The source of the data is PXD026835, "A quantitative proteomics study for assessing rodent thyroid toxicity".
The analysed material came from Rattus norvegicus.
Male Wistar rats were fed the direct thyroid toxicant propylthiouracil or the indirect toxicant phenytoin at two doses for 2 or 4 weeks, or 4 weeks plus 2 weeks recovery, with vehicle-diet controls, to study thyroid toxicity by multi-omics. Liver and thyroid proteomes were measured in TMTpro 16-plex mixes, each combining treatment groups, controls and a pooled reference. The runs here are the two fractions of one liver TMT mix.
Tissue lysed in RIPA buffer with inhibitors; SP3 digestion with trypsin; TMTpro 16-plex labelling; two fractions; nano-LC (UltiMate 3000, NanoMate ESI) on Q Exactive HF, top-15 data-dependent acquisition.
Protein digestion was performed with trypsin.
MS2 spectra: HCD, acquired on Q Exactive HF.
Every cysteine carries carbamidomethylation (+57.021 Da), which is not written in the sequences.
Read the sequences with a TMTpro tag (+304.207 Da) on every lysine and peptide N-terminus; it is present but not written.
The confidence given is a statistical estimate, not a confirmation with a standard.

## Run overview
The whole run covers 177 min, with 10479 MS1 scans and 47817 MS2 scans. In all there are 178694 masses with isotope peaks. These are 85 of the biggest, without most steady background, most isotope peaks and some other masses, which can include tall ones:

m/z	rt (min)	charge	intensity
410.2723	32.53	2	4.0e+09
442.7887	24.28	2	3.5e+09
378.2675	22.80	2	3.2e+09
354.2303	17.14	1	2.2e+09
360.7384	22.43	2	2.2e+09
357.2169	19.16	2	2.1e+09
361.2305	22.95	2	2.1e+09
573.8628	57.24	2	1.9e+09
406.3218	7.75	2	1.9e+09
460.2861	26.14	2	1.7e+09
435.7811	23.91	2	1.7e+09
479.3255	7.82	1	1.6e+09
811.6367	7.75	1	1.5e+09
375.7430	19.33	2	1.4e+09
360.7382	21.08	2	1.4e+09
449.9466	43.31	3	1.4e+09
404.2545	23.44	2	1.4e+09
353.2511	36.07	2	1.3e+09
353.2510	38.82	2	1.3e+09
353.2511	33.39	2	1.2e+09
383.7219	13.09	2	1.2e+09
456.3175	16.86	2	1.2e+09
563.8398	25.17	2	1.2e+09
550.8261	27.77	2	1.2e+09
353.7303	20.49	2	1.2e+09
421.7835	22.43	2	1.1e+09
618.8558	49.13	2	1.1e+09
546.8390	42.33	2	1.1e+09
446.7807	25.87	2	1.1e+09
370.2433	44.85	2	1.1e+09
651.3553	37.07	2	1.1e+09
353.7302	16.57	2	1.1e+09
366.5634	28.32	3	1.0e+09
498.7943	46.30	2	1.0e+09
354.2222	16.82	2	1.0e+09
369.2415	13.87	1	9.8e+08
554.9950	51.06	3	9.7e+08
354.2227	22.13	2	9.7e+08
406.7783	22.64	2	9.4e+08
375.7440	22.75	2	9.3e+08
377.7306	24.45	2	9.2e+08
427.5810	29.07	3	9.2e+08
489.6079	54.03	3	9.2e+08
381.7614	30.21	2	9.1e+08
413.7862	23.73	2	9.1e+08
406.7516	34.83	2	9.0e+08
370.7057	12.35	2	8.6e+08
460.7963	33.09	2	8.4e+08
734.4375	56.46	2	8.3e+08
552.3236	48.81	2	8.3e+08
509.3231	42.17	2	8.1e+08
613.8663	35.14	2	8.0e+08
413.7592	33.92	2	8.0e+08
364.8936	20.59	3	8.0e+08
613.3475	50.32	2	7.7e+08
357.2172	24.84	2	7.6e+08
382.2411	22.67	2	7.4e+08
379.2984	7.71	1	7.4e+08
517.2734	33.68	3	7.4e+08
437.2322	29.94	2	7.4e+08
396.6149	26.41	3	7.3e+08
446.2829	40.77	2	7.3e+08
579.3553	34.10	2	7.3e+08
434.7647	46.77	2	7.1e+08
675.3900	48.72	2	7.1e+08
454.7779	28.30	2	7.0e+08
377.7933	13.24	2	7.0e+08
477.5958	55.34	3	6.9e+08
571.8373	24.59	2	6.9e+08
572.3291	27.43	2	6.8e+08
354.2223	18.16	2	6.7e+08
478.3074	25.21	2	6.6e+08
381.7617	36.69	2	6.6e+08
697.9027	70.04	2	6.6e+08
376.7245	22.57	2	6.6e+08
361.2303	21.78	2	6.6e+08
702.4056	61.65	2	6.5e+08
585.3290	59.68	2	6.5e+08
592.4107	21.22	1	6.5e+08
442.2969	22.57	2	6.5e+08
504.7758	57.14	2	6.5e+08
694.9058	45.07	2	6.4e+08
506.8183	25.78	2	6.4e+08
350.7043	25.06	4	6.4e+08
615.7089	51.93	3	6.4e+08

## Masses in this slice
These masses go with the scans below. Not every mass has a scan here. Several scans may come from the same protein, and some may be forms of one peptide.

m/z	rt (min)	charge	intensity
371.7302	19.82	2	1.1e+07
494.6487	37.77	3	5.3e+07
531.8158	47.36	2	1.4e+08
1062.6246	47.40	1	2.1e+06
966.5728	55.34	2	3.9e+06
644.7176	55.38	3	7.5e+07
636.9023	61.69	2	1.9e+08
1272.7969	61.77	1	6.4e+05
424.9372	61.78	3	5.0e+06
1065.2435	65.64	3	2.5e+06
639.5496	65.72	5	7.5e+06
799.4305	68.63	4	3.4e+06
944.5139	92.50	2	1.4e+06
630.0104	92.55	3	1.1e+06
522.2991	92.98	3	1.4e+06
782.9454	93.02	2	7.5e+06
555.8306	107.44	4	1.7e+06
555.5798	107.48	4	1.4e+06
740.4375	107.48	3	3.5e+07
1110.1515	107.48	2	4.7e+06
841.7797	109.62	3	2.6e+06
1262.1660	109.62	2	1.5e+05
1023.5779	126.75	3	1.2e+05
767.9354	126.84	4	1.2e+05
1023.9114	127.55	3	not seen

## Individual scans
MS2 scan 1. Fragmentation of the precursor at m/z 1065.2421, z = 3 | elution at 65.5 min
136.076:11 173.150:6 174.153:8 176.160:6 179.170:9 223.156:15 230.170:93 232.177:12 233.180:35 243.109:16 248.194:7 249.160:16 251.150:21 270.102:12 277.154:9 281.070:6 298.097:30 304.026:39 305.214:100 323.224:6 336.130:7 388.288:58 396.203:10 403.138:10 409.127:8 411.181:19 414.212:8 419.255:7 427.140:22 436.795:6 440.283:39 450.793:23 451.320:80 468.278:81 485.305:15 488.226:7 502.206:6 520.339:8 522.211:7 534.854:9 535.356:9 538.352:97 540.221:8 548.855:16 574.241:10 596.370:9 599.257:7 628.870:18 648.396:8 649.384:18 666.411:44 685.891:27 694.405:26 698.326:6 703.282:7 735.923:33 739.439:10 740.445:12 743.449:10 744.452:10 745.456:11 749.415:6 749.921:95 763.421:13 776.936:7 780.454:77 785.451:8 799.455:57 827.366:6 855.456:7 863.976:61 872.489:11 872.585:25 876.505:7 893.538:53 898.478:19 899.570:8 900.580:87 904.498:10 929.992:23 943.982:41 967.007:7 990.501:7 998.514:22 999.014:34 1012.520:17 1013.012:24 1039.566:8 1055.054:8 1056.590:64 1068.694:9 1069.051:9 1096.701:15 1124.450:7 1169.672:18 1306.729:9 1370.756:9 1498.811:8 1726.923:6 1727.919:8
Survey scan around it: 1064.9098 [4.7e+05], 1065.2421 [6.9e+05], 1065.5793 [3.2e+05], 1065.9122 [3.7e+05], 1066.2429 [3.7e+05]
Fragment ions: 451.320 (y_1+ +K) | 538.352 (y_2+ +S) | 666.411 (y_3+ +Q) | 780.454 (y_4+ +N) | 893.538 (y_5+ +L) | 468.278 (b_1+ +Y) | 900.580 (b_2+ +K) | 450.793 (b_2++) | 1096.701 (b_4+ +PV) | 548.855 (b_4++) | 628.870 (b_5++ +C) | 685.891 (b_6++ +N) | 749.921 (b_7++ +Q) | 799.455 (b_8++ +V) | 863.976 (b_9++ +E) | 943.982 (b_10++ +C) | 1012.520 (b_11++ +H) | 520.339 (y_2-H2O+) | 648.396 (y_3-H2O+) | 649.384 (y_3-NH3+) | 763.421 (y_4-NH3+) | 876.505 (y_5-NH3+) | 1039.566 (y_6-NH3+) | 855.456 (b_9-NH3++) | 440.283 (a_1+) | 872.585 (a_2+) | 223.156 (internal HL-CO) | 243.109 (internal NQ) | 249.160 (internal LY-CO) | 251.150 (internal HL) | 270.102 (internal CH-CO) | 277.154 (internal LY) | 298.097 (internal CH) | 403.138 (internal CNQ) | 409.127 (internal ECH-H2O) | 411.181 (internal CHL) | 414.212 (internal HLY) | 427.140 (internal ECH) | 502.206 (internal VCNQ) | 540.221 (internal ECHL) | 574.241 (internal CHLY) | 599.257 (internal PVCNQ) | 698.326 (internal PVCNQV) | 136.076 (Imm-Y) | 305.214 (tag ion)
Peptide matches:
* YKPVCNQVECHLYLNQSK picked at isotope +1, 99%
From: 3-alpha-hydroxysteroid dehydrogenase (Akr1c9, P23457)

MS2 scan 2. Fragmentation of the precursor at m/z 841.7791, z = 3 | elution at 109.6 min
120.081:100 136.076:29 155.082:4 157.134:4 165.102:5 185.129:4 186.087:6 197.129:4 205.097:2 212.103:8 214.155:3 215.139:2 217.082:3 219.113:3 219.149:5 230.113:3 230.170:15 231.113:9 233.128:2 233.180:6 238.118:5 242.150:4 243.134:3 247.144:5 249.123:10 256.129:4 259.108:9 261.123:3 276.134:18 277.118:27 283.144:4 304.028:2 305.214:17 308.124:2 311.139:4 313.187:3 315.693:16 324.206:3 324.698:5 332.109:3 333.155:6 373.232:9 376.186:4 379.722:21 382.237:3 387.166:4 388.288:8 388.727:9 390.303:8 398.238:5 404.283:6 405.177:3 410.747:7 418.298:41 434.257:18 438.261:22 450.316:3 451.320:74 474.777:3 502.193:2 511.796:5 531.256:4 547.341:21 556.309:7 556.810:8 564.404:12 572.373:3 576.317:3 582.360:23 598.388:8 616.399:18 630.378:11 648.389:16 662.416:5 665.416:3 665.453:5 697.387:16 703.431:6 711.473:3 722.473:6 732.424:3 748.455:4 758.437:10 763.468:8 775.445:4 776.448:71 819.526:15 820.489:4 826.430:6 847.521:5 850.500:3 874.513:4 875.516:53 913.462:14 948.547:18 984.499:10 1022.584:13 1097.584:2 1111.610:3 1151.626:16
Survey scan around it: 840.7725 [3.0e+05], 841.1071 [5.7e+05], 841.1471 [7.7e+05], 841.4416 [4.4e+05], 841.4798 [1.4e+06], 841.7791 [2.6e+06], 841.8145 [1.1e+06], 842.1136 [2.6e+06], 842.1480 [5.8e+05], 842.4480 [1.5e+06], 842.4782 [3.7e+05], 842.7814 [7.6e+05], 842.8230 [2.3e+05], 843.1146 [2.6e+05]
Fragment ions: 451.320 (y_1+ +K) | 582.360 (y_2+ +M) | 697.387 (y_3+ +D) | 826.430 (y_4+ +E) | 913.462 (y_5+ +S) | 984.499 (y_6+ +A) | 1097.584 (y_7+ +L) | 434.257 (b_1+ +E) | 547.341 (b_2+ +L) | 648.389 (b_3+ +T) | 776.448 (b_4+ +Q) | 875.516 (b_5+ +V) | 1022.584 (b_6+ +F) | 1151.626 (b_7+ +E) | 630.378 (b_3-H2O+) | 758.437 (b_4-H2O+) | 748.455 (a_4+) | 847.521 (a_5+) | 157.134 (internal LA-CO) | 185.129 (internal LA) | 197.129 (internal LT-H2O) | 212.103 (internal TQ-H2O) | 214.155 (internal QL-CO) | 215.139 (internal LT) | 217.082 (internal SE) | 219.149 (internal VF-CO) | 230.113 (internal TQ) | 242.150 (internal QL) | 247.144 (internal VF) | 249.123 (internal FE-CO) | 259.108 (internal FE-H2O) | 276.134 (internal FQ) | 277.118 (internal FE) | 313.187 (internal QLA) | 332.109 (internal SED) | 376.186 (internal VFE) | 387.166 (internal EFQ-H2O) | 405.177 (internal EFQ) | 120.081 (Imm-F) | 305.214 (tag ion)
Peptide matches:
* ELTQVFEFQLASEDMK, 99%
From: 3-alpha-hydroxysteroid dehydrogenase (Akr1c9, P23457)

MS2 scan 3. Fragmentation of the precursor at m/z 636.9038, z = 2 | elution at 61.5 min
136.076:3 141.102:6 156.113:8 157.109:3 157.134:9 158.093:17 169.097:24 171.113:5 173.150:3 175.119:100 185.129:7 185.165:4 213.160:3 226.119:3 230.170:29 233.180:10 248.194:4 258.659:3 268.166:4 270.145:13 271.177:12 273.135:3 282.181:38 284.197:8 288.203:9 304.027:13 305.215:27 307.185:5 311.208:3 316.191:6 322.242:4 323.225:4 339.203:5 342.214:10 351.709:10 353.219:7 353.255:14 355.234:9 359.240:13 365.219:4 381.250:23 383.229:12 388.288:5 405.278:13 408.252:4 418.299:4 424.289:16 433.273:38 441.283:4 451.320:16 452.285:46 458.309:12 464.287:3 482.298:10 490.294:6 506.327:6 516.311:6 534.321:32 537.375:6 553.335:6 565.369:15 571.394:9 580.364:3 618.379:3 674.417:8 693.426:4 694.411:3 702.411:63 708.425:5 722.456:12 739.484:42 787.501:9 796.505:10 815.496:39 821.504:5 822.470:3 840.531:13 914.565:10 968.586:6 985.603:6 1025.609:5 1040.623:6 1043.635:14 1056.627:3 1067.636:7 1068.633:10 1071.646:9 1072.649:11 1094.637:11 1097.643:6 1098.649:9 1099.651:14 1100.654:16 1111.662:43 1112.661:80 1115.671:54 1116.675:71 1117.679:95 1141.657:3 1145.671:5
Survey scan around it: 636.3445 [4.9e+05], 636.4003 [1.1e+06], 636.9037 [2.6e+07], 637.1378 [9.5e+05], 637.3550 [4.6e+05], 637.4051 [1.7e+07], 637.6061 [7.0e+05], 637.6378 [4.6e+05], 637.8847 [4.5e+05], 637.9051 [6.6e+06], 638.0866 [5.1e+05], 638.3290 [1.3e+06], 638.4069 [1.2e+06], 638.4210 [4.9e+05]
Fragment ions: 175.119 (y_1+ +R) | 288.203 (y_2+ +L) | 359.240 (y_3+ +A) | 458.309 (y_4+ +V) | 571.394 (y_5+ +L) | 739.484 (y_7+ +PA) | 840.531 (y_8+ +T) | 433.273 (b_1+ +Q) | 534.321 (b_2+ +T) | 702.411 (b_4+ +PA) | 815.496 (b_5+ +L) | 914.565 (b_6+ +V) | 985.603 (b_7+ +A) | 157.109 (y_1-H2O+) | 158.093 (y_1-NH3+) | 271.177 (y_2-NH3+) | 342.214 (y_3-NH3+) | 441.283 (y_4-NH3+) | 722.456 (y_7-NH3+) | 516.311 (b_2-H2O+) | 405.278 (a_1+) | 506.327 (a_2+) | 674.417 (a_4+) | 787.501 (a_5+) | 270.145 (internal TPA) | 282.181 (internal PAL) | 284.197 (internal ALV) | 355.234 (internal ALVA) | 381.250 (internal PALV) | 383.229 (internal TPAL) | 452.285 (internal PALVA) | 565.369 (internal PALVAL) | 305.215 (tag ion)
Peptide matches:
* QTPALVALR, 99%
From: 3-alpha-hydroxysteroid dehydrogenase (Akr1c9, P23457)

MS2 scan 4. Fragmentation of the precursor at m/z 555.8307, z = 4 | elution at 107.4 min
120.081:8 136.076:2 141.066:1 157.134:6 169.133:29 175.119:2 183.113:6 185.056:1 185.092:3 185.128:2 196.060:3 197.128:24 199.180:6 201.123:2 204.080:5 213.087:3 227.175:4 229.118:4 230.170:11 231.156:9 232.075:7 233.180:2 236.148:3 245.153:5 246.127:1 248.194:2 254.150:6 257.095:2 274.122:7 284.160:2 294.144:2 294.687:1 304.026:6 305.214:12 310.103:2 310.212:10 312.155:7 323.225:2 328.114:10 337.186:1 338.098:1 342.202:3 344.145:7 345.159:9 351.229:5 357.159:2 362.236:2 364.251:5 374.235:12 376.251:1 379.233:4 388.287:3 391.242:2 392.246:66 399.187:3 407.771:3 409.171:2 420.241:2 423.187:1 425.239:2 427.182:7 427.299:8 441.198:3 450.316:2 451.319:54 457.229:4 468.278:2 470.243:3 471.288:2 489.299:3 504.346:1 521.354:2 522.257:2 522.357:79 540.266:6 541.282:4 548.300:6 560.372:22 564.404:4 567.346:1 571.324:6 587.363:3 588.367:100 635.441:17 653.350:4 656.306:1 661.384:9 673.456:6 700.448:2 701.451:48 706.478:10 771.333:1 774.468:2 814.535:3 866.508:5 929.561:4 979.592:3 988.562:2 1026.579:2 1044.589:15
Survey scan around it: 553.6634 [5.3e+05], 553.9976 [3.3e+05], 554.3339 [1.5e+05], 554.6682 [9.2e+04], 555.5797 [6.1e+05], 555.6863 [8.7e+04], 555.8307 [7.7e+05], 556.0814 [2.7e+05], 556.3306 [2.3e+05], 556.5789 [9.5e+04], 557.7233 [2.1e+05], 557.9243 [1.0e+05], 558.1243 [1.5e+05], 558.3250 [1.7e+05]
Fragment ions: 451.319 (y_1+ +K) | 522.357 (y_2+ +A) | 635.441 (y_3+ +I) | 706.478 (y_4+ +A) | 866.508 (y_5+ +C) | 979.592 (y_6+ +L) | 392.246 (b_1+ +S) | 489.299 (b_2+ +P) | 588.367 (b_3+ +V) | 701.451 (b_4+ +L) | 814.535 (b_5+ +L) | 929.561 (b_6+ +D) | 1044.589 (b_7+ +D) | 504.346 (y_2-H2O+) | 471.288 (b_2-H2O+) | 1026.579 (b_7-H2O+) | 364.251 (a_1+) | 560.372 (a_3+) | 673.456 (a_4+) | 157.134 (internal AI-CO) | 169.133 (internal PV-CO) | 185.092 (internal DP-CO) | 185.128 (internal AI) | 197.128 (internal PV) | 199.180 (internal LL-CO) | 201.123 (internal LD-CO) | 204.080 (internal CA-CO) | 213.087 (internal DP) | 227.175 (internal LL) | 229.118 (internal LD) | 232.075 (internal CA) | 246.127 (internal LC-CO) | 274.122 (internal LC) | 310.212 (internal PVL) | 312.155 (internal DPV) | 328.114 (internal DDP) | 342.202 (internal LLD) | 344.145 (internal LDD) | 345.159 (internal LCA) | 425.239 (internal DPVL) | 427.182 (internal DDPV) | 441.198 (internal LDDP) | 457.229 (internal LLDD) | 470.243 (internal PVLC) | 541.282 (internal PVLCA) | 653.350 (internal PVLLDD) | 305.214 (tag ion)
Peptide matches:
* SPVLLDDPVLCAIAK picked at isotope +1, 99%
From: 3-alpha-hydroxysteroid dehydrogenase (Akr1c9, P23457)

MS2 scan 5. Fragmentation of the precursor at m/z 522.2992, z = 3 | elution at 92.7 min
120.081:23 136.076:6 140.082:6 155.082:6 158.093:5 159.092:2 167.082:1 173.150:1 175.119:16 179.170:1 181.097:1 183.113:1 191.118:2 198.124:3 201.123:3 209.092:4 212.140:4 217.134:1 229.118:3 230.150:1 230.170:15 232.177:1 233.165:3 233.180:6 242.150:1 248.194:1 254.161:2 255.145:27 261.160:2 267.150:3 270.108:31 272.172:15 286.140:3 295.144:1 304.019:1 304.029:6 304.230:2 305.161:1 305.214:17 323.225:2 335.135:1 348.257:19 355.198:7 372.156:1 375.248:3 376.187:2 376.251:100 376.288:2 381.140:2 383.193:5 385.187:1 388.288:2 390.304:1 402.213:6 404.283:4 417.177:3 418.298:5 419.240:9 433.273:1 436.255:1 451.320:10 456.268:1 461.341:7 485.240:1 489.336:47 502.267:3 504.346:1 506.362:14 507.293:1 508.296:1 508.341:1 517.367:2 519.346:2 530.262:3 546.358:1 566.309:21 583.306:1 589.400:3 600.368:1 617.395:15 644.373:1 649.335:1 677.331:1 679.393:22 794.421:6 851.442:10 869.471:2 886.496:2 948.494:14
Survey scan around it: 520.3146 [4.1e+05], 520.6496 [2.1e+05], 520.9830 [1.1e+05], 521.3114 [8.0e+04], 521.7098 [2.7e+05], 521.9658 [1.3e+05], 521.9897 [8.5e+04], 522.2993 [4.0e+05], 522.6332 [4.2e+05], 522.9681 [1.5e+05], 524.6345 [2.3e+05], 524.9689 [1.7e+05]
Fragment ions: 175.119 (y_1+ +R) | 272.172 (y_2+ +P) | 419.240 (y_3+ +F) | 566.309 (y_4+ +F) | 679.393 (y_5+ +I) | 794.421 (y_6+ +D) | 851.442 (y_7+ +G) | 948.494 (y_8+ +P) | 376.251 (b_1+ +A) | 489.336 (b_2+ +L) | 617.395 (b_3+ +Q) | 886.496 (b_6+ +PGD) | 158.093 (y_1-NH3+) | 254.161 (y_2-H2O+) | 255.145 (y_2-NH3+) | 402.213 (y_3-NH3+) | 530.262 (y_9-NH3++) | 600.368 (b_3-NH3+) | 869.471 (b_6-NH3+) | 348.257 (a_1+) | 461.341 (a_2+) | 589.400 (a_3+) | 155.082 (internal PG) | 201.123 (internal DI-CO) | 229.118 (internal DI) | 233.165 (internal IF-CO) | 242.150 (internal LQ) | 261.160 (internal IF) | 267.150 (internal FF-CO) | 270.108 (internal PGD) | 286.140 (internal GDI) | 295.144 (internal FF) | 376.187 (internal DIF) | 383.193 (internal PGDI) | 677.331 (internal PGDIFF) | 120.081 (Imm-F) | 305.214 (tag ion)
Peptide matches:
* ALQPGDIFFPR, 99%
From: 3-alpha-hydroxysteroid dehydrogenase (Akr1c9, P23457)

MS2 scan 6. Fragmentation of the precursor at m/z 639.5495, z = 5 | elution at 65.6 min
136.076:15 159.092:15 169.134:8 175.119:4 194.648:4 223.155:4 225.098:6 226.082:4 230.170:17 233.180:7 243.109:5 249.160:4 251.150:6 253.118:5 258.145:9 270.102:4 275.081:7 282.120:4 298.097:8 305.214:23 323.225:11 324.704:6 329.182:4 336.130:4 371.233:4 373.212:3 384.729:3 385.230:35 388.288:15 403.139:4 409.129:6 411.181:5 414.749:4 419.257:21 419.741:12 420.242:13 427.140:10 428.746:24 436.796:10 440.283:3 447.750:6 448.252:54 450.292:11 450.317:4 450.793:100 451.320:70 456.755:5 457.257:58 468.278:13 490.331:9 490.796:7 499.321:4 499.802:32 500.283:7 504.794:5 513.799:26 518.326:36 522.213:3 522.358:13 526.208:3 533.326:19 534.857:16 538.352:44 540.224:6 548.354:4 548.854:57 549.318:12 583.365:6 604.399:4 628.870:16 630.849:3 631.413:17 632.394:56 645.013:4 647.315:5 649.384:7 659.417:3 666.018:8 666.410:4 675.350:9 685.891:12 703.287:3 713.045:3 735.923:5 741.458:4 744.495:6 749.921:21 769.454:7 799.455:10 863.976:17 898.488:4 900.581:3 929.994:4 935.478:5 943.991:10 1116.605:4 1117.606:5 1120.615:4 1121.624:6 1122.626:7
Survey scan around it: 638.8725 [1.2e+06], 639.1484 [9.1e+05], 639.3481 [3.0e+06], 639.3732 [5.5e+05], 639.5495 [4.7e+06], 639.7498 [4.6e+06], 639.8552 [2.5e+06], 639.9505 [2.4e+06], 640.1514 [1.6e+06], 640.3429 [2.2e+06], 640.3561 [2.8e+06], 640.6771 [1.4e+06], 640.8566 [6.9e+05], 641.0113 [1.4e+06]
Fragment ions: 451.320 (y_1+ +K) | 538.352 (y_2+ +S) | 666.410 (y_3+ +Q) | 468.278 (b_1+ +Y) | 900.581 (b_2+ +K) | 450.793 (b_2++) | 499.321 (b_3++ +P) | 548.854 (b_4++ +V) | 628.870 (b_5++ +C) | 685.891 (b_6++ +N) | 749.921 (b_7++ +Q) | 799.455 (b_8++ +V) | 863.976 (b_9++ +E) | 943.991 (b_10++ +C) | 675.350 (b_11+++ +H) | 713.045 (b_12+++ +L) | 649.384 (y_3-NH3+) | 324.704 (y_3-H2O++) | 935.478 (b_10-NH3++) | 440.283 (a_1+) | 403.139 (internal CNQ) | 409.129 (internal ECH-H2O) | 411.181 (internal CHL) | 427.140 (internal ECH) | 526.208 (internal VECH) | 540.224 (internal ECHL) | 136.076 (Imm-Y) | 305.214 (tag ion)
Peptide matches:
* YKPVCNQVECHLYLNQSK picked at isotope +1, 99%
From: 3-alpha-hydroxysteroid dehydrogenase (Akr1c9, P23457)

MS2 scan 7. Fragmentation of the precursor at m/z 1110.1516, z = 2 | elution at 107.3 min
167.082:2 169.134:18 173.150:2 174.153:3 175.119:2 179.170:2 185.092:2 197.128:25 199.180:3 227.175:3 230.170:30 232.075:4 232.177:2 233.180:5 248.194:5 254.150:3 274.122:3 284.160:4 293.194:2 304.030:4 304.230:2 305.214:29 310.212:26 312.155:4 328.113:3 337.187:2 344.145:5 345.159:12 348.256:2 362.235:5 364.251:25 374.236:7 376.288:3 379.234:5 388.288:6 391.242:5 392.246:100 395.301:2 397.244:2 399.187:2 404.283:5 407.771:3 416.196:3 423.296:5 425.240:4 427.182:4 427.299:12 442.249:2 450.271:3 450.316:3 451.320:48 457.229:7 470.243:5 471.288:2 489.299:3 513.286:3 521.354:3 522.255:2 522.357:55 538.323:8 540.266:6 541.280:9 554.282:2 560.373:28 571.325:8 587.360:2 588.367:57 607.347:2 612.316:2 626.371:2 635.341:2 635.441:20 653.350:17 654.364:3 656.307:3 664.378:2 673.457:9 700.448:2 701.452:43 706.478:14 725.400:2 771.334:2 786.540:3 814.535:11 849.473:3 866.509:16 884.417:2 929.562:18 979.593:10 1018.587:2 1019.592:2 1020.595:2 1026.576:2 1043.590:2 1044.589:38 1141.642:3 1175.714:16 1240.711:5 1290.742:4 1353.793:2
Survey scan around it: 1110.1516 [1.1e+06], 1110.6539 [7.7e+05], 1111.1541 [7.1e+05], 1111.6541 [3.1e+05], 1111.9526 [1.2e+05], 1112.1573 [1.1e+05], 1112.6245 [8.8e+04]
Fragment ions: 451.320 (y_1+ +K) | 522.357 (y_2+ +A) | 635.441 (y_3+ +I) | 706.478 (y_4+ +A) | 866.509 (y_5+ +C) | 979.593 (y_6+ +L) | 1175.714 (y_8+ +PV) | 1290.742 (y_9+ +D) | 392.246 (b_1+ +S) | 489.299 (b_2+ +P) | 588.367 (b_3+ +V) | 701.452 (b_4+ +L) | 814.535 (b_5+ +L) | 929.562 (b_6+ +D) | 1044.589 (b_7+ +D) | 1141.642 (b_8+ +P) | 1240.711 (b_9+ +V) | 1353.793 (b_10+ +L) | 471.288 (b_2-H2O+) | 1026.576 (b_7-H2O+) | 364.251 (a_1+) | 560.373 (a_3+) | 673.457 (a_4+) | 786.540 (a_5+) | 169.134 (internal PV-CO) | 197.128 (internal PV) | 199.180 (internal LL-CO) | 227.175 (internal LL) | 232.075 (internal CA) | 274.122 (internal LC) | 310.212 (internal PVL) | 312.155 (internal DPV) | 328.113 (internal DDP) | 344.145 (internal LDD) | 345.159 (internal LCA) | 416.196 (internal CAIA) | 423.296 (internal PVLL) | 425.240 (internal DPVL) | 427.182 (internal DDPV) | 457.229 (internal LLDD) | 470.243 (internal PVLC) | 538.323 (internal PVLLD) | 541.280 (internal PVLCA) | 653.350 (internal PVLLDD) | 654.364 (internal PVLCAI) | 305.214 (tag ion)
Peptide matches:
* SPVLLDDPVLCAIAK, 99%
From: 3-alpha-hydroxysteroid dehydrogenase (Akr1c9, P23457)

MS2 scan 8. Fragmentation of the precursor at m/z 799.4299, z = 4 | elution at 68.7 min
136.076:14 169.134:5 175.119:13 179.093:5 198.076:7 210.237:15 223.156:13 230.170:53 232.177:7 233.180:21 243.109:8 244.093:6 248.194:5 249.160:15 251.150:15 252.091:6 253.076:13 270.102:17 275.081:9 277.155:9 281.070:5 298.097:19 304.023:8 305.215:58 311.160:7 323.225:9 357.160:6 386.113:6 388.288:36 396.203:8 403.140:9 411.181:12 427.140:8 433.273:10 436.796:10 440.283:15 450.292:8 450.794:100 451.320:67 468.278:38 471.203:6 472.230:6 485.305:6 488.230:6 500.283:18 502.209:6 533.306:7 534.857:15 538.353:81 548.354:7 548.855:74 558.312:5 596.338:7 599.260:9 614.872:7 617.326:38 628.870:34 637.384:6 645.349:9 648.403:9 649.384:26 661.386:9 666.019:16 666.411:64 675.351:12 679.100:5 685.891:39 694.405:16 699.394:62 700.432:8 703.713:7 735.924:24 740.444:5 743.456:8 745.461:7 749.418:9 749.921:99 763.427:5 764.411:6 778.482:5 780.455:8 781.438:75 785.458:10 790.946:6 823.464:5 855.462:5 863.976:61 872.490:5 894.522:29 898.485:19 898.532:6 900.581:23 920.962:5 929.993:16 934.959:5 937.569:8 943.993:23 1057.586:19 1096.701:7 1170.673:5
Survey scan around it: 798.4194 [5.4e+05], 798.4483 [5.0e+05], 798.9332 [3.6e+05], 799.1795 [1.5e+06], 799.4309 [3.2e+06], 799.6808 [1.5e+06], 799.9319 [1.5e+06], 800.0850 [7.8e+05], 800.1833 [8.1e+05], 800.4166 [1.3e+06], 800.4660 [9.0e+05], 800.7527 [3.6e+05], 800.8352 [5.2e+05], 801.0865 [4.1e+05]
Fragment ions: 451.320 (y_1+ +K) | 538.353 (y_2+ +S) | 666.411 (y_3+ +Q) | 781.438 (y_4+ +N(+0.98)) | 894.522 (y_5+ +L) | 1057.586 (y_6+ +Y) | 1170.673 (y_7+ +L) | 468.278 (b_1+ +Y) | 900.581 (b_2+ +K) | 450.794 (b_2++) | 1096.701 (b_4+ +PV) | 548.855 (b_4++) | 628.870 (b_5++ +C) | 685.891 (b_6++ +N) | 749.921 (b_7++ +Q) | 863.976 (b_9++ +VE) | 943.993 (b_10++ +C) | 675.351 (b_11+++ +H) | 648.403 (y_3-H2O+) | 649.384 (y_3-NH3+) | 763.427 (y_4-H2O+) | 764.411 (y_4-NH3+) | 790.946 (b_8-NH3++) | 855.462 (b_9-NH3++) | 440.283 (a_1+) | 223.156 (internal HL-CO) | 243.109 (internal NQ) | 244.093 (internal N(+0.98)Q) | 249.160 (internal LY-CO) | 251.150 (internal HL) | 270.102 (internal CH-CO) | 275.081 (internal CN) | 277.155 (internal LY) | 298.097 (internal CH) | 357.160 (internal PVC) | 403.140 (internal CNQ) | 411.181 (internal CHL) | 427.140 (internal ECH) | 471.203 (internal PVCN) | 502.209 (internal VCNQ) | 599.260 (internal PVCNQ) | 136.076 (Imm-Y) | 305.215 (tag ion)
Peptide matches:
* YKPVCNQVECHLYLN(+0.98)QSK picked at isotope +1, 90%
From: 3-alpha-hydroxysteroid dehydrogenase (Akr1c9, P23457)

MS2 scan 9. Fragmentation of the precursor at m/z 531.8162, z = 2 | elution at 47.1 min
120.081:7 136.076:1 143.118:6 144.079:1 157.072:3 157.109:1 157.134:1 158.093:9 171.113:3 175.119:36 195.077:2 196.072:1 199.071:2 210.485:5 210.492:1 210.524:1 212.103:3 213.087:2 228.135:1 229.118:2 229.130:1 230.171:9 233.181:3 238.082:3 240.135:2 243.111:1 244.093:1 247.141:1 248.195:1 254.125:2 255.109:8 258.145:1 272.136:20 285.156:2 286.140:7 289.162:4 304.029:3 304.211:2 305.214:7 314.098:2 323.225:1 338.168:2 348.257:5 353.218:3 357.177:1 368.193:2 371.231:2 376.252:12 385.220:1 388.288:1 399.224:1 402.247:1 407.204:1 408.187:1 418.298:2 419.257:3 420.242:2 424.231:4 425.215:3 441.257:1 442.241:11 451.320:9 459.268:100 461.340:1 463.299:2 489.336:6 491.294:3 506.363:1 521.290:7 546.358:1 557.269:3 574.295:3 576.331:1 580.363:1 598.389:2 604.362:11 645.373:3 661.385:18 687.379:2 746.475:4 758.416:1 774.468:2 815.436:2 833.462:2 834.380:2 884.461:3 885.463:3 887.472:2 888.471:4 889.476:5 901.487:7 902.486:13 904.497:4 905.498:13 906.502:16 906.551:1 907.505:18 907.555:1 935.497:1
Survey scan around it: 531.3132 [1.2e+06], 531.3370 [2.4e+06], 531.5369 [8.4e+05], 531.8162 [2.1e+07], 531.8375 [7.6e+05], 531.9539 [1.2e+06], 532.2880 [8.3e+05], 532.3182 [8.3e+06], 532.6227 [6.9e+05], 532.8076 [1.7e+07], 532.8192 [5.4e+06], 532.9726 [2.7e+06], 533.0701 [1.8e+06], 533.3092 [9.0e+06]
Fragment ions: 175.119 (y_1+ +R) | 289.162 (y_2+ +N) | 402.247 (y_3+ +L) | 459.268 (y_4+ +G) | 574.295 (y_5+ +D) | 687.379 (y_6+ +L) | 376.252 (b_1+ +A) | 489.336 (b_2+ +L) | 604.362 (b_3+ +D) | 661.385 (b_4+ +G) | 774.468 (b_5+ +L) | 157.109 (y_1-H2O+) | 158.093 (y_1-NH3+) | 272.136 (y_2-NH3+) | 385.220 (y_3-NH3+) | 441.257 (y_4-H2O+) | 442.241 (y_4-NH3+) | 557.269 (y_5-NH3+) | 348.257 (a_1+) | 461.340 (a_2+) | 746.475 (a_5+) | 143.118 (internal GL-CO) | 171.113 (internal GL) | 228.135 (internal LN) | 229.118 (internal LD) | 285.156 (internal GLN) | 286.140 (internal LDG) | 399.224 (internal LDGL) | 305.214 (tag ion)
Peptide matches:
* ALDGLNR, 99%
From: 3-alpha-hydroxysteroid dehydrogenase (Akr1c9, P23457)

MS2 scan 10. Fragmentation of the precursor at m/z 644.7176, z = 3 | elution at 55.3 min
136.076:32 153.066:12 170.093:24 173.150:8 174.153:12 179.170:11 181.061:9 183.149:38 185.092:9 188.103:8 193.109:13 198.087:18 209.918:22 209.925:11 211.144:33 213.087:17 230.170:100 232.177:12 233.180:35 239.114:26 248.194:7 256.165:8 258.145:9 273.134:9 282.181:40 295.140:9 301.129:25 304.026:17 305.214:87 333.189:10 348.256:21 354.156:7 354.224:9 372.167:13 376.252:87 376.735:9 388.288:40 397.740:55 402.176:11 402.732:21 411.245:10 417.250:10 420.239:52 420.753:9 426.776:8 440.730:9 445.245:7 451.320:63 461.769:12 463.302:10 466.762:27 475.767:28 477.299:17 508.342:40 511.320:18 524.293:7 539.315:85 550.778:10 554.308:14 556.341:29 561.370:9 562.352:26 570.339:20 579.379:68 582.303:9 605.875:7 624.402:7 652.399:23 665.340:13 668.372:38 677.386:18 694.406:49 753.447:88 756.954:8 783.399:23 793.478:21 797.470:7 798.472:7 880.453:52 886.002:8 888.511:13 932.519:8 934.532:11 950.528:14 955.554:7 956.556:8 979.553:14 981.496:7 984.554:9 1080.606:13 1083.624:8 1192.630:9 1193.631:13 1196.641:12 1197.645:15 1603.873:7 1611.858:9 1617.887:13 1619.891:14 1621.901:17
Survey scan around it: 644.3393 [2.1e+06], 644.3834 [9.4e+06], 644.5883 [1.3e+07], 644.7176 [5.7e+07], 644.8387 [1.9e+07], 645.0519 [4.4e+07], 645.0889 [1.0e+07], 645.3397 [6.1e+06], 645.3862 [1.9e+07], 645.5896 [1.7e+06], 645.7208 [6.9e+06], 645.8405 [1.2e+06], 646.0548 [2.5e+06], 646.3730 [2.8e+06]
Fragment ions: 451.320 (y_1+ +K) | 579.379 (y_2+ +Q) | 694.406 (y_3+ +D) | 793.478 (y_4+ +V) | 979.553 (y_5+ +W) | 1080.606 (y_6+ +T) | 756.954 (y_7++ +K) | 420.239 (b_1+ +D) | 426.776 (b_2++ +K) | 477.299 (b_3++ +T) | 570.339 (b_4++ +W) | 677.386 (b_6++ +VD) | 561.370 (y_2-H2O+) | 562.352 (y_2-NH3+) | 305.214 (tag ion)
Peptide matches:
* DKTWVDQK, 99%
From: 3-alpha-hydroxysteroid dehydrogenase (Akr1c9, P23457)

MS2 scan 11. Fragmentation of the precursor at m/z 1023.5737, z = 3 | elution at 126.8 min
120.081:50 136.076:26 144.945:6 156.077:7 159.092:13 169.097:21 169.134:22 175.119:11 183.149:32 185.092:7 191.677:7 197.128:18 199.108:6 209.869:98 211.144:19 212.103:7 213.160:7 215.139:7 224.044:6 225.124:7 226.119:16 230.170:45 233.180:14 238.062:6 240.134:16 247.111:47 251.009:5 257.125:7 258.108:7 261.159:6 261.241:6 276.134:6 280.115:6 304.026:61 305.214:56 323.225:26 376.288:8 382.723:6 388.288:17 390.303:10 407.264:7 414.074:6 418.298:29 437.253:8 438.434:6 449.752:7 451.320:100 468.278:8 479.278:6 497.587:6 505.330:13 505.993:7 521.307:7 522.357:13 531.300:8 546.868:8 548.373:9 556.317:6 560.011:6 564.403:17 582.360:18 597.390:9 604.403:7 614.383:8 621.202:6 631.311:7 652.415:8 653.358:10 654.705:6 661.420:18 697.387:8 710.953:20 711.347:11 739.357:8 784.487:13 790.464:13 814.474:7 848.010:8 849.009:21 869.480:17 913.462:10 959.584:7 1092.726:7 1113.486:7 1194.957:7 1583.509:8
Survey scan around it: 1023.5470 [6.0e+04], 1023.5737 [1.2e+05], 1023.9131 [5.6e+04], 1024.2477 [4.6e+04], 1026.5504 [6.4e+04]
Relative to scan 2, this peptide measures about 545.38 Da heavier. The peaks in common include that scan's y_1+, y_2+, y_3+ and y_5+. Shifted by that mass: scan 2's b_2+ to 1092.726 (b_4+ here).
Fragment ions: 451.320 (y_1+ +K) | 582.360 (y_2+ +M) | 697.387 (y_3+ +D) | 913.462 (y_5+ +SE) | 418.298 (b_1+ +I) | 1092.726 (b_4+ +KEL) | 546.868 (b_4++) | 597.390 (b_5++ +T) | 661.420 (b_6++ +Q) | 710.953 (b_7++ +V) | 784.487 (b_8++ +F) | 849.009 (b_9++ +E) | 652.415 (b_6-H2O++) | 390.303 (a_1+) | 120.081 (Imm-F) | 305.214 (tag ion)
Peptide matches:
* IKELTQVFEFQLASEDMK, 99%
From: 3-alpha-hydroxysteroid dehydrogenase (Akr1c9, P23457)

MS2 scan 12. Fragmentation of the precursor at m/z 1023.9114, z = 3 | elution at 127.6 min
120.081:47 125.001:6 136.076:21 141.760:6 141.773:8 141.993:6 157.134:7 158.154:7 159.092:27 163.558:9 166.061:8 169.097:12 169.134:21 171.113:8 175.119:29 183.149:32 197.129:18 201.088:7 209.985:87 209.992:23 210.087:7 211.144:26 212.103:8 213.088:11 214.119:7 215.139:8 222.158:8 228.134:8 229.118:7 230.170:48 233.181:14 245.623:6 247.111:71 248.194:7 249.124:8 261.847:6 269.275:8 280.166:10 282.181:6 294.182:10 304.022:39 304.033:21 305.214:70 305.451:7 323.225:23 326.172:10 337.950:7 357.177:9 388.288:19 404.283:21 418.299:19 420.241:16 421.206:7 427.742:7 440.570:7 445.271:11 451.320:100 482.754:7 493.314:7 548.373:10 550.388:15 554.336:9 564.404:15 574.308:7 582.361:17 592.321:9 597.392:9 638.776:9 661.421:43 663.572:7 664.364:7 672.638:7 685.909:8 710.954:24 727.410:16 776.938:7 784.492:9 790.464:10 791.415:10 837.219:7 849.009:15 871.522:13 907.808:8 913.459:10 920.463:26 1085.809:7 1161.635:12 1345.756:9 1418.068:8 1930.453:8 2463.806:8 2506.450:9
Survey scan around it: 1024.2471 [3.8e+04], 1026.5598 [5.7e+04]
Fragment ions: 451.320 (y_1+ +K) | 582.361 (y_2+ +M) | 913.459 (y_5+ +SED) | 418.299 (b_1+ +I) | 597.392 (b_5++) | 661.421 (b_6++ +Q) | 710.954 (b_7++ +V) | 784.492 (b_8++ +F) | 849.009 (b_9++ +E) | 120.081 (Imm-F) | 305.214 (tag ion)
Peptide matches:
* IKELTQVFEFQLASEDMK picked at isotope +1, 99%
From: 3-alpha-hydroxysteroid dehydrogenase (Akr1c9, P23457)

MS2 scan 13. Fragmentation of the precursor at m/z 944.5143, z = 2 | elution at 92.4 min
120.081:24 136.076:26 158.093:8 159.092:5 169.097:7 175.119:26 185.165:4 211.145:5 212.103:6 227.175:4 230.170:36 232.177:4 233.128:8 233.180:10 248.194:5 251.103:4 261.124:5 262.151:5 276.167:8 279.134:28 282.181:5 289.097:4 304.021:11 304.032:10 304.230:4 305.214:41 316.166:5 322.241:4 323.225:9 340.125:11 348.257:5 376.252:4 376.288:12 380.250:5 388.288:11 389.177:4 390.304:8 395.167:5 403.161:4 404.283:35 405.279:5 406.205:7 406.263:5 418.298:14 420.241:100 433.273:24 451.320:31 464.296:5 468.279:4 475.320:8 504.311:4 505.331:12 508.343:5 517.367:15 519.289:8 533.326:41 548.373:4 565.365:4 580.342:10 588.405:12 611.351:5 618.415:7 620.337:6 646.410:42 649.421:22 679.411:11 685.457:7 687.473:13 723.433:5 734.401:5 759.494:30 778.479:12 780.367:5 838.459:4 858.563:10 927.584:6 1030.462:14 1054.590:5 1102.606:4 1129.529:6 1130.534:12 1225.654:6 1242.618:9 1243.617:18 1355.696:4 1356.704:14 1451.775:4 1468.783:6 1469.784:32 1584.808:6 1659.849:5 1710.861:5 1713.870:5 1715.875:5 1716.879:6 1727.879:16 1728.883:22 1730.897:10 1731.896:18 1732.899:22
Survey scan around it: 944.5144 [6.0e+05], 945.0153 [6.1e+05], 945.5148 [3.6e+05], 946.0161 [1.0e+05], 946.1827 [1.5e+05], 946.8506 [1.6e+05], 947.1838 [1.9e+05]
Fragment ions: 175.119 (y_1+ +R) | 262.151 (y_2+ +S) | 406.205 (y_4+ +GS) | 519.289 (y_5+ +L) | 620.337 (y_6+ +T) | 780.367 (y_7+ +C) | 1030.462 (y_9+ +SY) | 1129.529 (y_10+ +V) | 1242.618 (y_11+ +L) | 1355.696 (y_12+ +I) | 1468.783 (y_13+ +I) | 420.241 (b_1+ +D) | 533.326 (b_2+ +I) | 646.410 (b_3+ +I) | 759.494 (b_4+ +L) | 858.563 (b_5+ +V) | 158.093 (y_1-NH3+) | 389.177 (y_4-NH3+) | 927.584 (b_6-H2O+) | 505.331 (a_2+) | 618.415 (a_3+) | 136.076 (Imm-Y) | 305.214 (tag ion)
Peptide matches:
* DIILVSYCTLGSSR, 99%
From: 3-alpha-hydroxysteroid dehydrogenase (Akr1c9, P23457)

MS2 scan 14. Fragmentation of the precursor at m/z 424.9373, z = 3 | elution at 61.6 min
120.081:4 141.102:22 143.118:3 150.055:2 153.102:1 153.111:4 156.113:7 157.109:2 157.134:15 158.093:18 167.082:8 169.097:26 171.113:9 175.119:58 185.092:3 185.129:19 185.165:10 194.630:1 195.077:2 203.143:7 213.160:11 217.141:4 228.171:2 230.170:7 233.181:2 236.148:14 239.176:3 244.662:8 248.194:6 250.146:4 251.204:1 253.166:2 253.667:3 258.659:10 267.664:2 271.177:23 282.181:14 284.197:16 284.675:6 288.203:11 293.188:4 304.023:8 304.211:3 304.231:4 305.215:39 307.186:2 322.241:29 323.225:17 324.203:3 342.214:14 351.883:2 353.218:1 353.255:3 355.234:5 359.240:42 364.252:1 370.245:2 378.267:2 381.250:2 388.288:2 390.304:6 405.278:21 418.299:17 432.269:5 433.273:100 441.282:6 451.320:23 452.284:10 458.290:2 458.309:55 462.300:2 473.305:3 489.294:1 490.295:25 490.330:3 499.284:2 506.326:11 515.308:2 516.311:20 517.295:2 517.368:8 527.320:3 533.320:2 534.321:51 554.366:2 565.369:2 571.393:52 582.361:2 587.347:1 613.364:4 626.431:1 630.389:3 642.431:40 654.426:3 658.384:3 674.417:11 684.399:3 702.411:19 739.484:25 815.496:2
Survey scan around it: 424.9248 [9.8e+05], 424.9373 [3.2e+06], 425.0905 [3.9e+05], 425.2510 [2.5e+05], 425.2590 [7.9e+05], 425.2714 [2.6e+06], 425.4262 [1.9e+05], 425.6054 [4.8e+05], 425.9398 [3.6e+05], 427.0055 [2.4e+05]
The same neutral mass as scan 3, in a different charge state and at about the same time. Shared peaks include that scan's b_4+, b_5+, y_1+, y_2+, y_3+, y_4+, y_5+ and y_7+.
Fragment ions: 175.119 (y_1+ +R) | 288.203 (y_2+ +L) | 359.240 (y_3+ +A) | 458.309 (y_4+ +V) | 571.393 (y_5+ +L) | 642.431 (y_6+ +A) | 739.484 (y_7+ +P) | 370.245 (y_7++) | 433.273 (b_1+ +Q) | 534.321 (b_2+ +T) | 702.411 (b_4+ +PA) | 815.496 (b_5+ +L) | 157.109 (y_1-H2O+) | 158.093 (y_1-NH3+) | 271.177 (y_2-NH3+) | 342.214 (y_3-NH3+) | 441.282 (y_4-NH3+) | 554.366 (y_5-NH3+) | 516.311 (b_2-H2O+) | 517.295 (b_2-NH3+) | 613.364 (b_3-H2O+) | 684.399 (b_4-H2O+) | 405.278 (a_1+) | 506.326 (a_2+) | 674.417 (a_4+) | 141.102 (internal PA-CO) | 143.118 (internal VA-CO) | 157.134 (internal AL-CO) | 169.097 (internal PA) | 171.113 (internal VA) | 185.129 (internal AL) | 185.165 (internal LV-CO) | 213.160 (internal LV) | 282.181 (internal PAL) | 284.197 (internal ALV) | 355.234 (internal ALVA) | 381.250 (internal PALV) | 452.284 (internal PALVA) | 565.369 (internal PALVAL) | 305.215 (tag ion)
Peptide matches:
* QTPALVALR, 99%
From: 3-alpha-hydroxysteroid dehydrogenase (Akr1c9, P23457)

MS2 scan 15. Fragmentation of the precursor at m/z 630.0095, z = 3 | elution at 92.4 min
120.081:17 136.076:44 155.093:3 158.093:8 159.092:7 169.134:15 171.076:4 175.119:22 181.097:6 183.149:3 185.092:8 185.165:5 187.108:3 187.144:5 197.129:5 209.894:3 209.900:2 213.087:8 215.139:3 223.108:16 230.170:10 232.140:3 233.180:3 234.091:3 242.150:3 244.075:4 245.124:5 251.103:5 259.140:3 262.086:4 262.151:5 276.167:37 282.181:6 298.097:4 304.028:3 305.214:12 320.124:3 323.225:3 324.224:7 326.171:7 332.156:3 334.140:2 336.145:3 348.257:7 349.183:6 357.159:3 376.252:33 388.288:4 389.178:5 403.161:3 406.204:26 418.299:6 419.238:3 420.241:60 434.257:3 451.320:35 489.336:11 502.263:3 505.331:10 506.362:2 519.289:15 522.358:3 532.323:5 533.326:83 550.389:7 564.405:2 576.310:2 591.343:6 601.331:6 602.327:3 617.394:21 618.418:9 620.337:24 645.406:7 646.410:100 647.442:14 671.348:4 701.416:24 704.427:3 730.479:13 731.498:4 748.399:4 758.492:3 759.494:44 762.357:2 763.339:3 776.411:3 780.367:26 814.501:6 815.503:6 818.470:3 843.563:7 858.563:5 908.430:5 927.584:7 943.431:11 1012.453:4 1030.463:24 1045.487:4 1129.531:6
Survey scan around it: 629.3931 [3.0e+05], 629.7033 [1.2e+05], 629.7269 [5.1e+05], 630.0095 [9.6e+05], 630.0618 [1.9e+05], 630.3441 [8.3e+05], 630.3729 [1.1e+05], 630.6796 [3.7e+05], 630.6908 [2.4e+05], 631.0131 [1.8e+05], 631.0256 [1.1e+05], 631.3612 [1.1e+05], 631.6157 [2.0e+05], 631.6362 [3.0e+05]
Same neutral mass as scan 13, at another charge and at about the same time. Shared peaks include scan 13's y_1+, y_2+, y_4+, y_5+, y_6+, y_7+, y_9+ and y_10+.
Fragment ions: 175.119 (y_1+ +R) | 262.151 (y_2+ +S) | 349.183 (y_3+ +S) | 406.204 (y_4+ +G) | 519.289 (y_5+ +L) | 620.337 (y_6+ +T) | 780.367 (y_7+ +C) | 943.431 (y_8+ +Y) | 1030.463 (y_9+ +S) | 1129.531 (y_10+ +V) | 420.241 (b_1+ +D) | 533.326 (b_2+ +I) | 646.410 (b_3+ +I) | 759.494 (b_4+ +L) | 858.563 (b_5+ +V) | 158.093 (y_1-NH3+) | 245.124 (y_2-NH3+) | 332.156 (y_3-NH3+) | 389.178 (y_4-NH3+) | 502.263 (y_5-NH3+) | 602.327 (y_6-H2O+) | 762.357 (y_7-H2O+) | 763.339 (y_7-NH3+) | 1012.453 (y_9-H2O+) | 927.584 (b_6-H2O+) | 505.331 (a_2+) | 618.418 (a_3+) | 731.498 (a_4+) | 187.108 (internal VS) | 187.144 (internal TL-CO) | 197.129 (internal TL-H2O) | 215.139 (internal TL) | 223.108 (internal SY-CO) | 234.091 (internal CT-CO) | 244.075 (internal CT-H2O) | 251.103 (internal SY) | 262.086 (internal CT) | 136.076 (Imm-Y) | 305.214 (tag ion)
Peptide matches:
* DIILVSYCTLGSSR, 99%
From: 3-alpha-hydroxysteroid dehydrogenase (Akr1c9, P23457)

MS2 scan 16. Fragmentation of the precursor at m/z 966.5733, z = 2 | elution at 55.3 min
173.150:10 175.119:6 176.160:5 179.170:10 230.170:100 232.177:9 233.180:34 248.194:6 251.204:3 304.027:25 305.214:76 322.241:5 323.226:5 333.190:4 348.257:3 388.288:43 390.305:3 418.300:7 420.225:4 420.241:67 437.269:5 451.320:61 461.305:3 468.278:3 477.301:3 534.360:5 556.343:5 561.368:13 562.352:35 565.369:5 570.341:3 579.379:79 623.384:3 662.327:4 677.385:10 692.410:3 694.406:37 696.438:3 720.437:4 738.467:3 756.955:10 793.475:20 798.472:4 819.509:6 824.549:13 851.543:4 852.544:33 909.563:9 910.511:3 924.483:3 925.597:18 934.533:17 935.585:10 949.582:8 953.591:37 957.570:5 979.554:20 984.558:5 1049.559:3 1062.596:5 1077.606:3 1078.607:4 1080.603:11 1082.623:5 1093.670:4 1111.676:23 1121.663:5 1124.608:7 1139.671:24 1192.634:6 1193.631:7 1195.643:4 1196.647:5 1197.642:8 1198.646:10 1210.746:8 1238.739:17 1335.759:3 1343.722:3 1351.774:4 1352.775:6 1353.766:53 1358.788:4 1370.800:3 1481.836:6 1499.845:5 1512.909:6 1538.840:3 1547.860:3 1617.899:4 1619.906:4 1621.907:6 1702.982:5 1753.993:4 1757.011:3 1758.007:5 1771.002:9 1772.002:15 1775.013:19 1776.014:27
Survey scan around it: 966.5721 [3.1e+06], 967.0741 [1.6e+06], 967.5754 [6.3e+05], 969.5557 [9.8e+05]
The same neutral mass as scan 10, in a different charge state and at about the same time. The peaks in common include scan 10's b_6++, y_1+, y_2+, y_3+, y_4+, y_5+, y_6+ and y_7++.
Fragment ions: 451.320 (y_1+ +K) | 579.379 (y_2+ +Q) | 694.406 (y_3+ +D) | 793.475 (y_4+ +V) | 979.554 (y_5+ +W) | 1080.603 (y_6+ +T) | 1512.909 (y_7+ +K) | 756.955 (y_7++) | 420.241 (b_1+ +D) | 852.544 (b_2+ +K) | 953.591 (b_3+ +T) | 1139.671 (b_4+ +W) | 570.341 (b_4++) | 1238.739 (b_5+ +V) | 1353.766 (b_6+ +D) | 677.385 (b_6++) | 1481.836 (b_7+ +Q) | 561.368 (y_2-H2O+) | 562.352 (y_2-NH3+) | 1062.596 (y_6-H2O+) | 935.585 (b_3-H2O+) | 1121.663 (b_4-H2O+) | 1335.759 (b_6-H2O+) | 824.549 (a_2+) | 925.597 (a_3+) | 1111.676 (a_4+) | 1210.746 (a_5+) | 957.570 (precursor-H2O++) | 534.360 (internal KT) | 720.437 (internal KTW) | 819.509 (internal KTWV) | 305.214 (tag ion)
Peptide matches:
* DKTWVDQK, 99%
From: 3-alpha-hydroxysteroid dehydrogenase (Akr1c9, P23457)

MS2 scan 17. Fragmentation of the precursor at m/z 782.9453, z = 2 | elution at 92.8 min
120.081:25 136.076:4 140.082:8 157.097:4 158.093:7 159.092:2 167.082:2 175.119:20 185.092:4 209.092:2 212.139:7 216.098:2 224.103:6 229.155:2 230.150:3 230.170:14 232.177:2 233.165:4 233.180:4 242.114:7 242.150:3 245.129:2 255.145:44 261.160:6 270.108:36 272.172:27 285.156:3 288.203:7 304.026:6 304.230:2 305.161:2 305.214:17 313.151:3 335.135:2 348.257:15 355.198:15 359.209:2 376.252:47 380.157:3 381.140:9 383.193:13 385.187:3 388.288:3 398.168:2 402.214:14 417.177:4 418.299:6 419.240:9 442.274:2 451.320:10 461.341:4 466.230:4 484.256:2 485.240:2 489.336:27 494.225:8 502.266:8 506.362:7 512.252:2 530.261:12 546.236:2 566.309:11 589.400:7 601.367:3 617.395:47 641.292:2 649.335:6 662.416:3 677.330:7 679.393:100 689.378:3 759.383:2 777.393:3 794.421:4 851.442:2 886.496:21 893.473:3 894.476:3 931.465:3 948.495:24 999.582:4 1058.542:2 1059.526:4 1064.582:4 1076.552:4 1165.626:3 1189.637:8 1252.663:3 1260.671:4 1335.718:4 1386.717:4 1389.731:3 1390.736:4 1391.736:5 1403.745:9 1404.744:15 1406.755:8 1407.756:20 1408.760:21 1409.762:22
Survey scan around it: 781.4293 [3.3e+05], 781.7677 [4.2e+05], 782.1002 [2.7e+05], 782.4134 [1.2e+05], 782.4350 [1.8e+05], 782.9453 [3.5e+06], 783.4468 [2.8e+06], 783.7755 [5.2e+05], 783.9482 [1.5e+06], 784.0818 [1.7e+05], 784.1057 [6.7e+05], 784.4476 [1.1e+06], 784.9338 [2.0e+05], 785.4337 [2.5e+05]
Same neutral mass as scan 5, in a different charge state and at about the same time. Recurring here: scan 5's y_1+, y_2+, y_3+, y_4+, y_5+, y_6+, y_7+ and y_8+.
Fragment ions: 175.119 (y_1+ +R) | 272.172 (y_2+ +P) | 419.240 (y_3+ +F) | 566.309 (y_4+ +F) | 679.393 (y_5+ +I) | 794.421 (y_6+ +D) | 851.442 (y_7+ +G) | 948.495 (y_8+ +P) | 1076.552 (y_9+ +Q) | 1189.637 (y_10+ +L) | 376.252 (b_1+ +A) | 489.336 (b_2+ +L) | 617.395 (b_3+ +Q) | 886.496 (b_6+ +PGD) | 999.582 (b_7+ +I) | 158.093 (y_1-NH3+) | 255.145 (y_2-NH3+) | 402.214 (y_3-NH3+) | 777.393 (y_6-NH3+) | 931.465 (y_8-NH3+) | 1058.542 (y_9-H2O+) | 1059.526 (y_9-NH3+) | 530.261 (y_9-NH3++) | 348.257 (a_1+) | 461.341 (a_2+) | 589.400 (a_3+) | 233.165 (internal IF-CO) | 242.150 (internal LQ) | 245.129 (internal FP) | 261.160 (internal IF) | 270.108 (internal PGD) | 383.193 (internal PGDI) | 398.168 (internal QPGD) | 677.330 (internal PGDIFF) | 120.081 (Imm-F) | 305.214 (tag ion)
Peptide matches:
* ALQPGDIFFPR, 99%
From: 3-alpha-hydroxysteroid dehydrogenase (Akr1c9, P23457)

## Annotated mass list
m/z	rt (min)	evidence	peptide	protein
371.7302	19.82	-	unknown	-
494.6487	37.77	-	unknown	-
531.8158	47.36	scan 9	ALDGLNR	Akr1c9
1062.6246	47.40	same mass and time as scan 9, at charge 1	ALDGLNR	Akr1c9
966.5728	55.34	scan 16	DKTWVDQK	Akr1c9
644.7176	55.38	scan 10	DKTWVDQK	Akr1c9
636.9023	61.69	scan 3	QTPALVALR	Akr1c9
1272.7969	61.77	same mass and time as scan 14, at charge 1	QTPALVALR	Akr1c9
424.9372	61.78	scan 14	QTPALVALR	Akr1c9
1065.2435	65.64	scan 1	YKPVCNQVECHLYLNQSK picked at isotope +1	Akr1c9
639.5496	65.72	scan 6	YKPVCNQVECHLYLNQSK picked at isotope +1	Akr1c9
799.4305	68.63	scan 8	YKPVCNQVECHLYLN(+0.98)QSK picked at isotope +1	Akr1c9
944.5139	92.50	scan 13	DIILVSYCTLGSSR	Akr1c9
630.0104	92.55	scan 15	DIILVSYCTLGSSR	Akr1c9
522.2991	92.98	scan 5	ALQPGDIFFPR	Akr1c9
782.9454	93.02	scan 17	ALQPGDIFFPR	Akr1c9
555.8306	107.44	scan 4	SPVLLDDPVLCAIAK picked at isotope +1	Akr1c9
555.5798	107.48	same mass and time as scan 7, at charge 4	SPVLLDDPVLCAIAK	Akr1c9
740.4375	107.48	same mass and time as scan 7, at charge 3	SPVLLDDPVLCAIAK	Akr1c9
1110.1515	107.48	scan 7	SPVLLDDPVLCAIAK	Akr1c9
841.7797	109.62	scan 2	ELTQVFEFQLASEDMK	Akr1c9
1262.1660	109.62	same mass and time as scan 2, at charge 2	ELTQVFEFQLASEDMK	Akr1c9
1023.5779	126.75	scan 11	IKELTQVFEFQLASEDMK	Akr1c9
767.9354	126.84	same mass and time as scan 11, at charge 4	IKELTQVFEFQLASEDMK	Akr1c9
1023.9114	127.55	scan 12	IKELTQVFEFQLASEDMK picked at isotope +1	Akr1c9

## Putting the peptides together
- Scans 1, 2, 3, 4, 5, 6, 7, 8, 9, 10, 11, 12, 13, 14, 15, 16 and 17: 9 peptides of 3-alpha-hydroxysteroid dehydrogenase (Akr1c9, P23457). These scans cover residues 121-131, 184-201, 210-246, 250-258 and 277-301 of its 322 residues.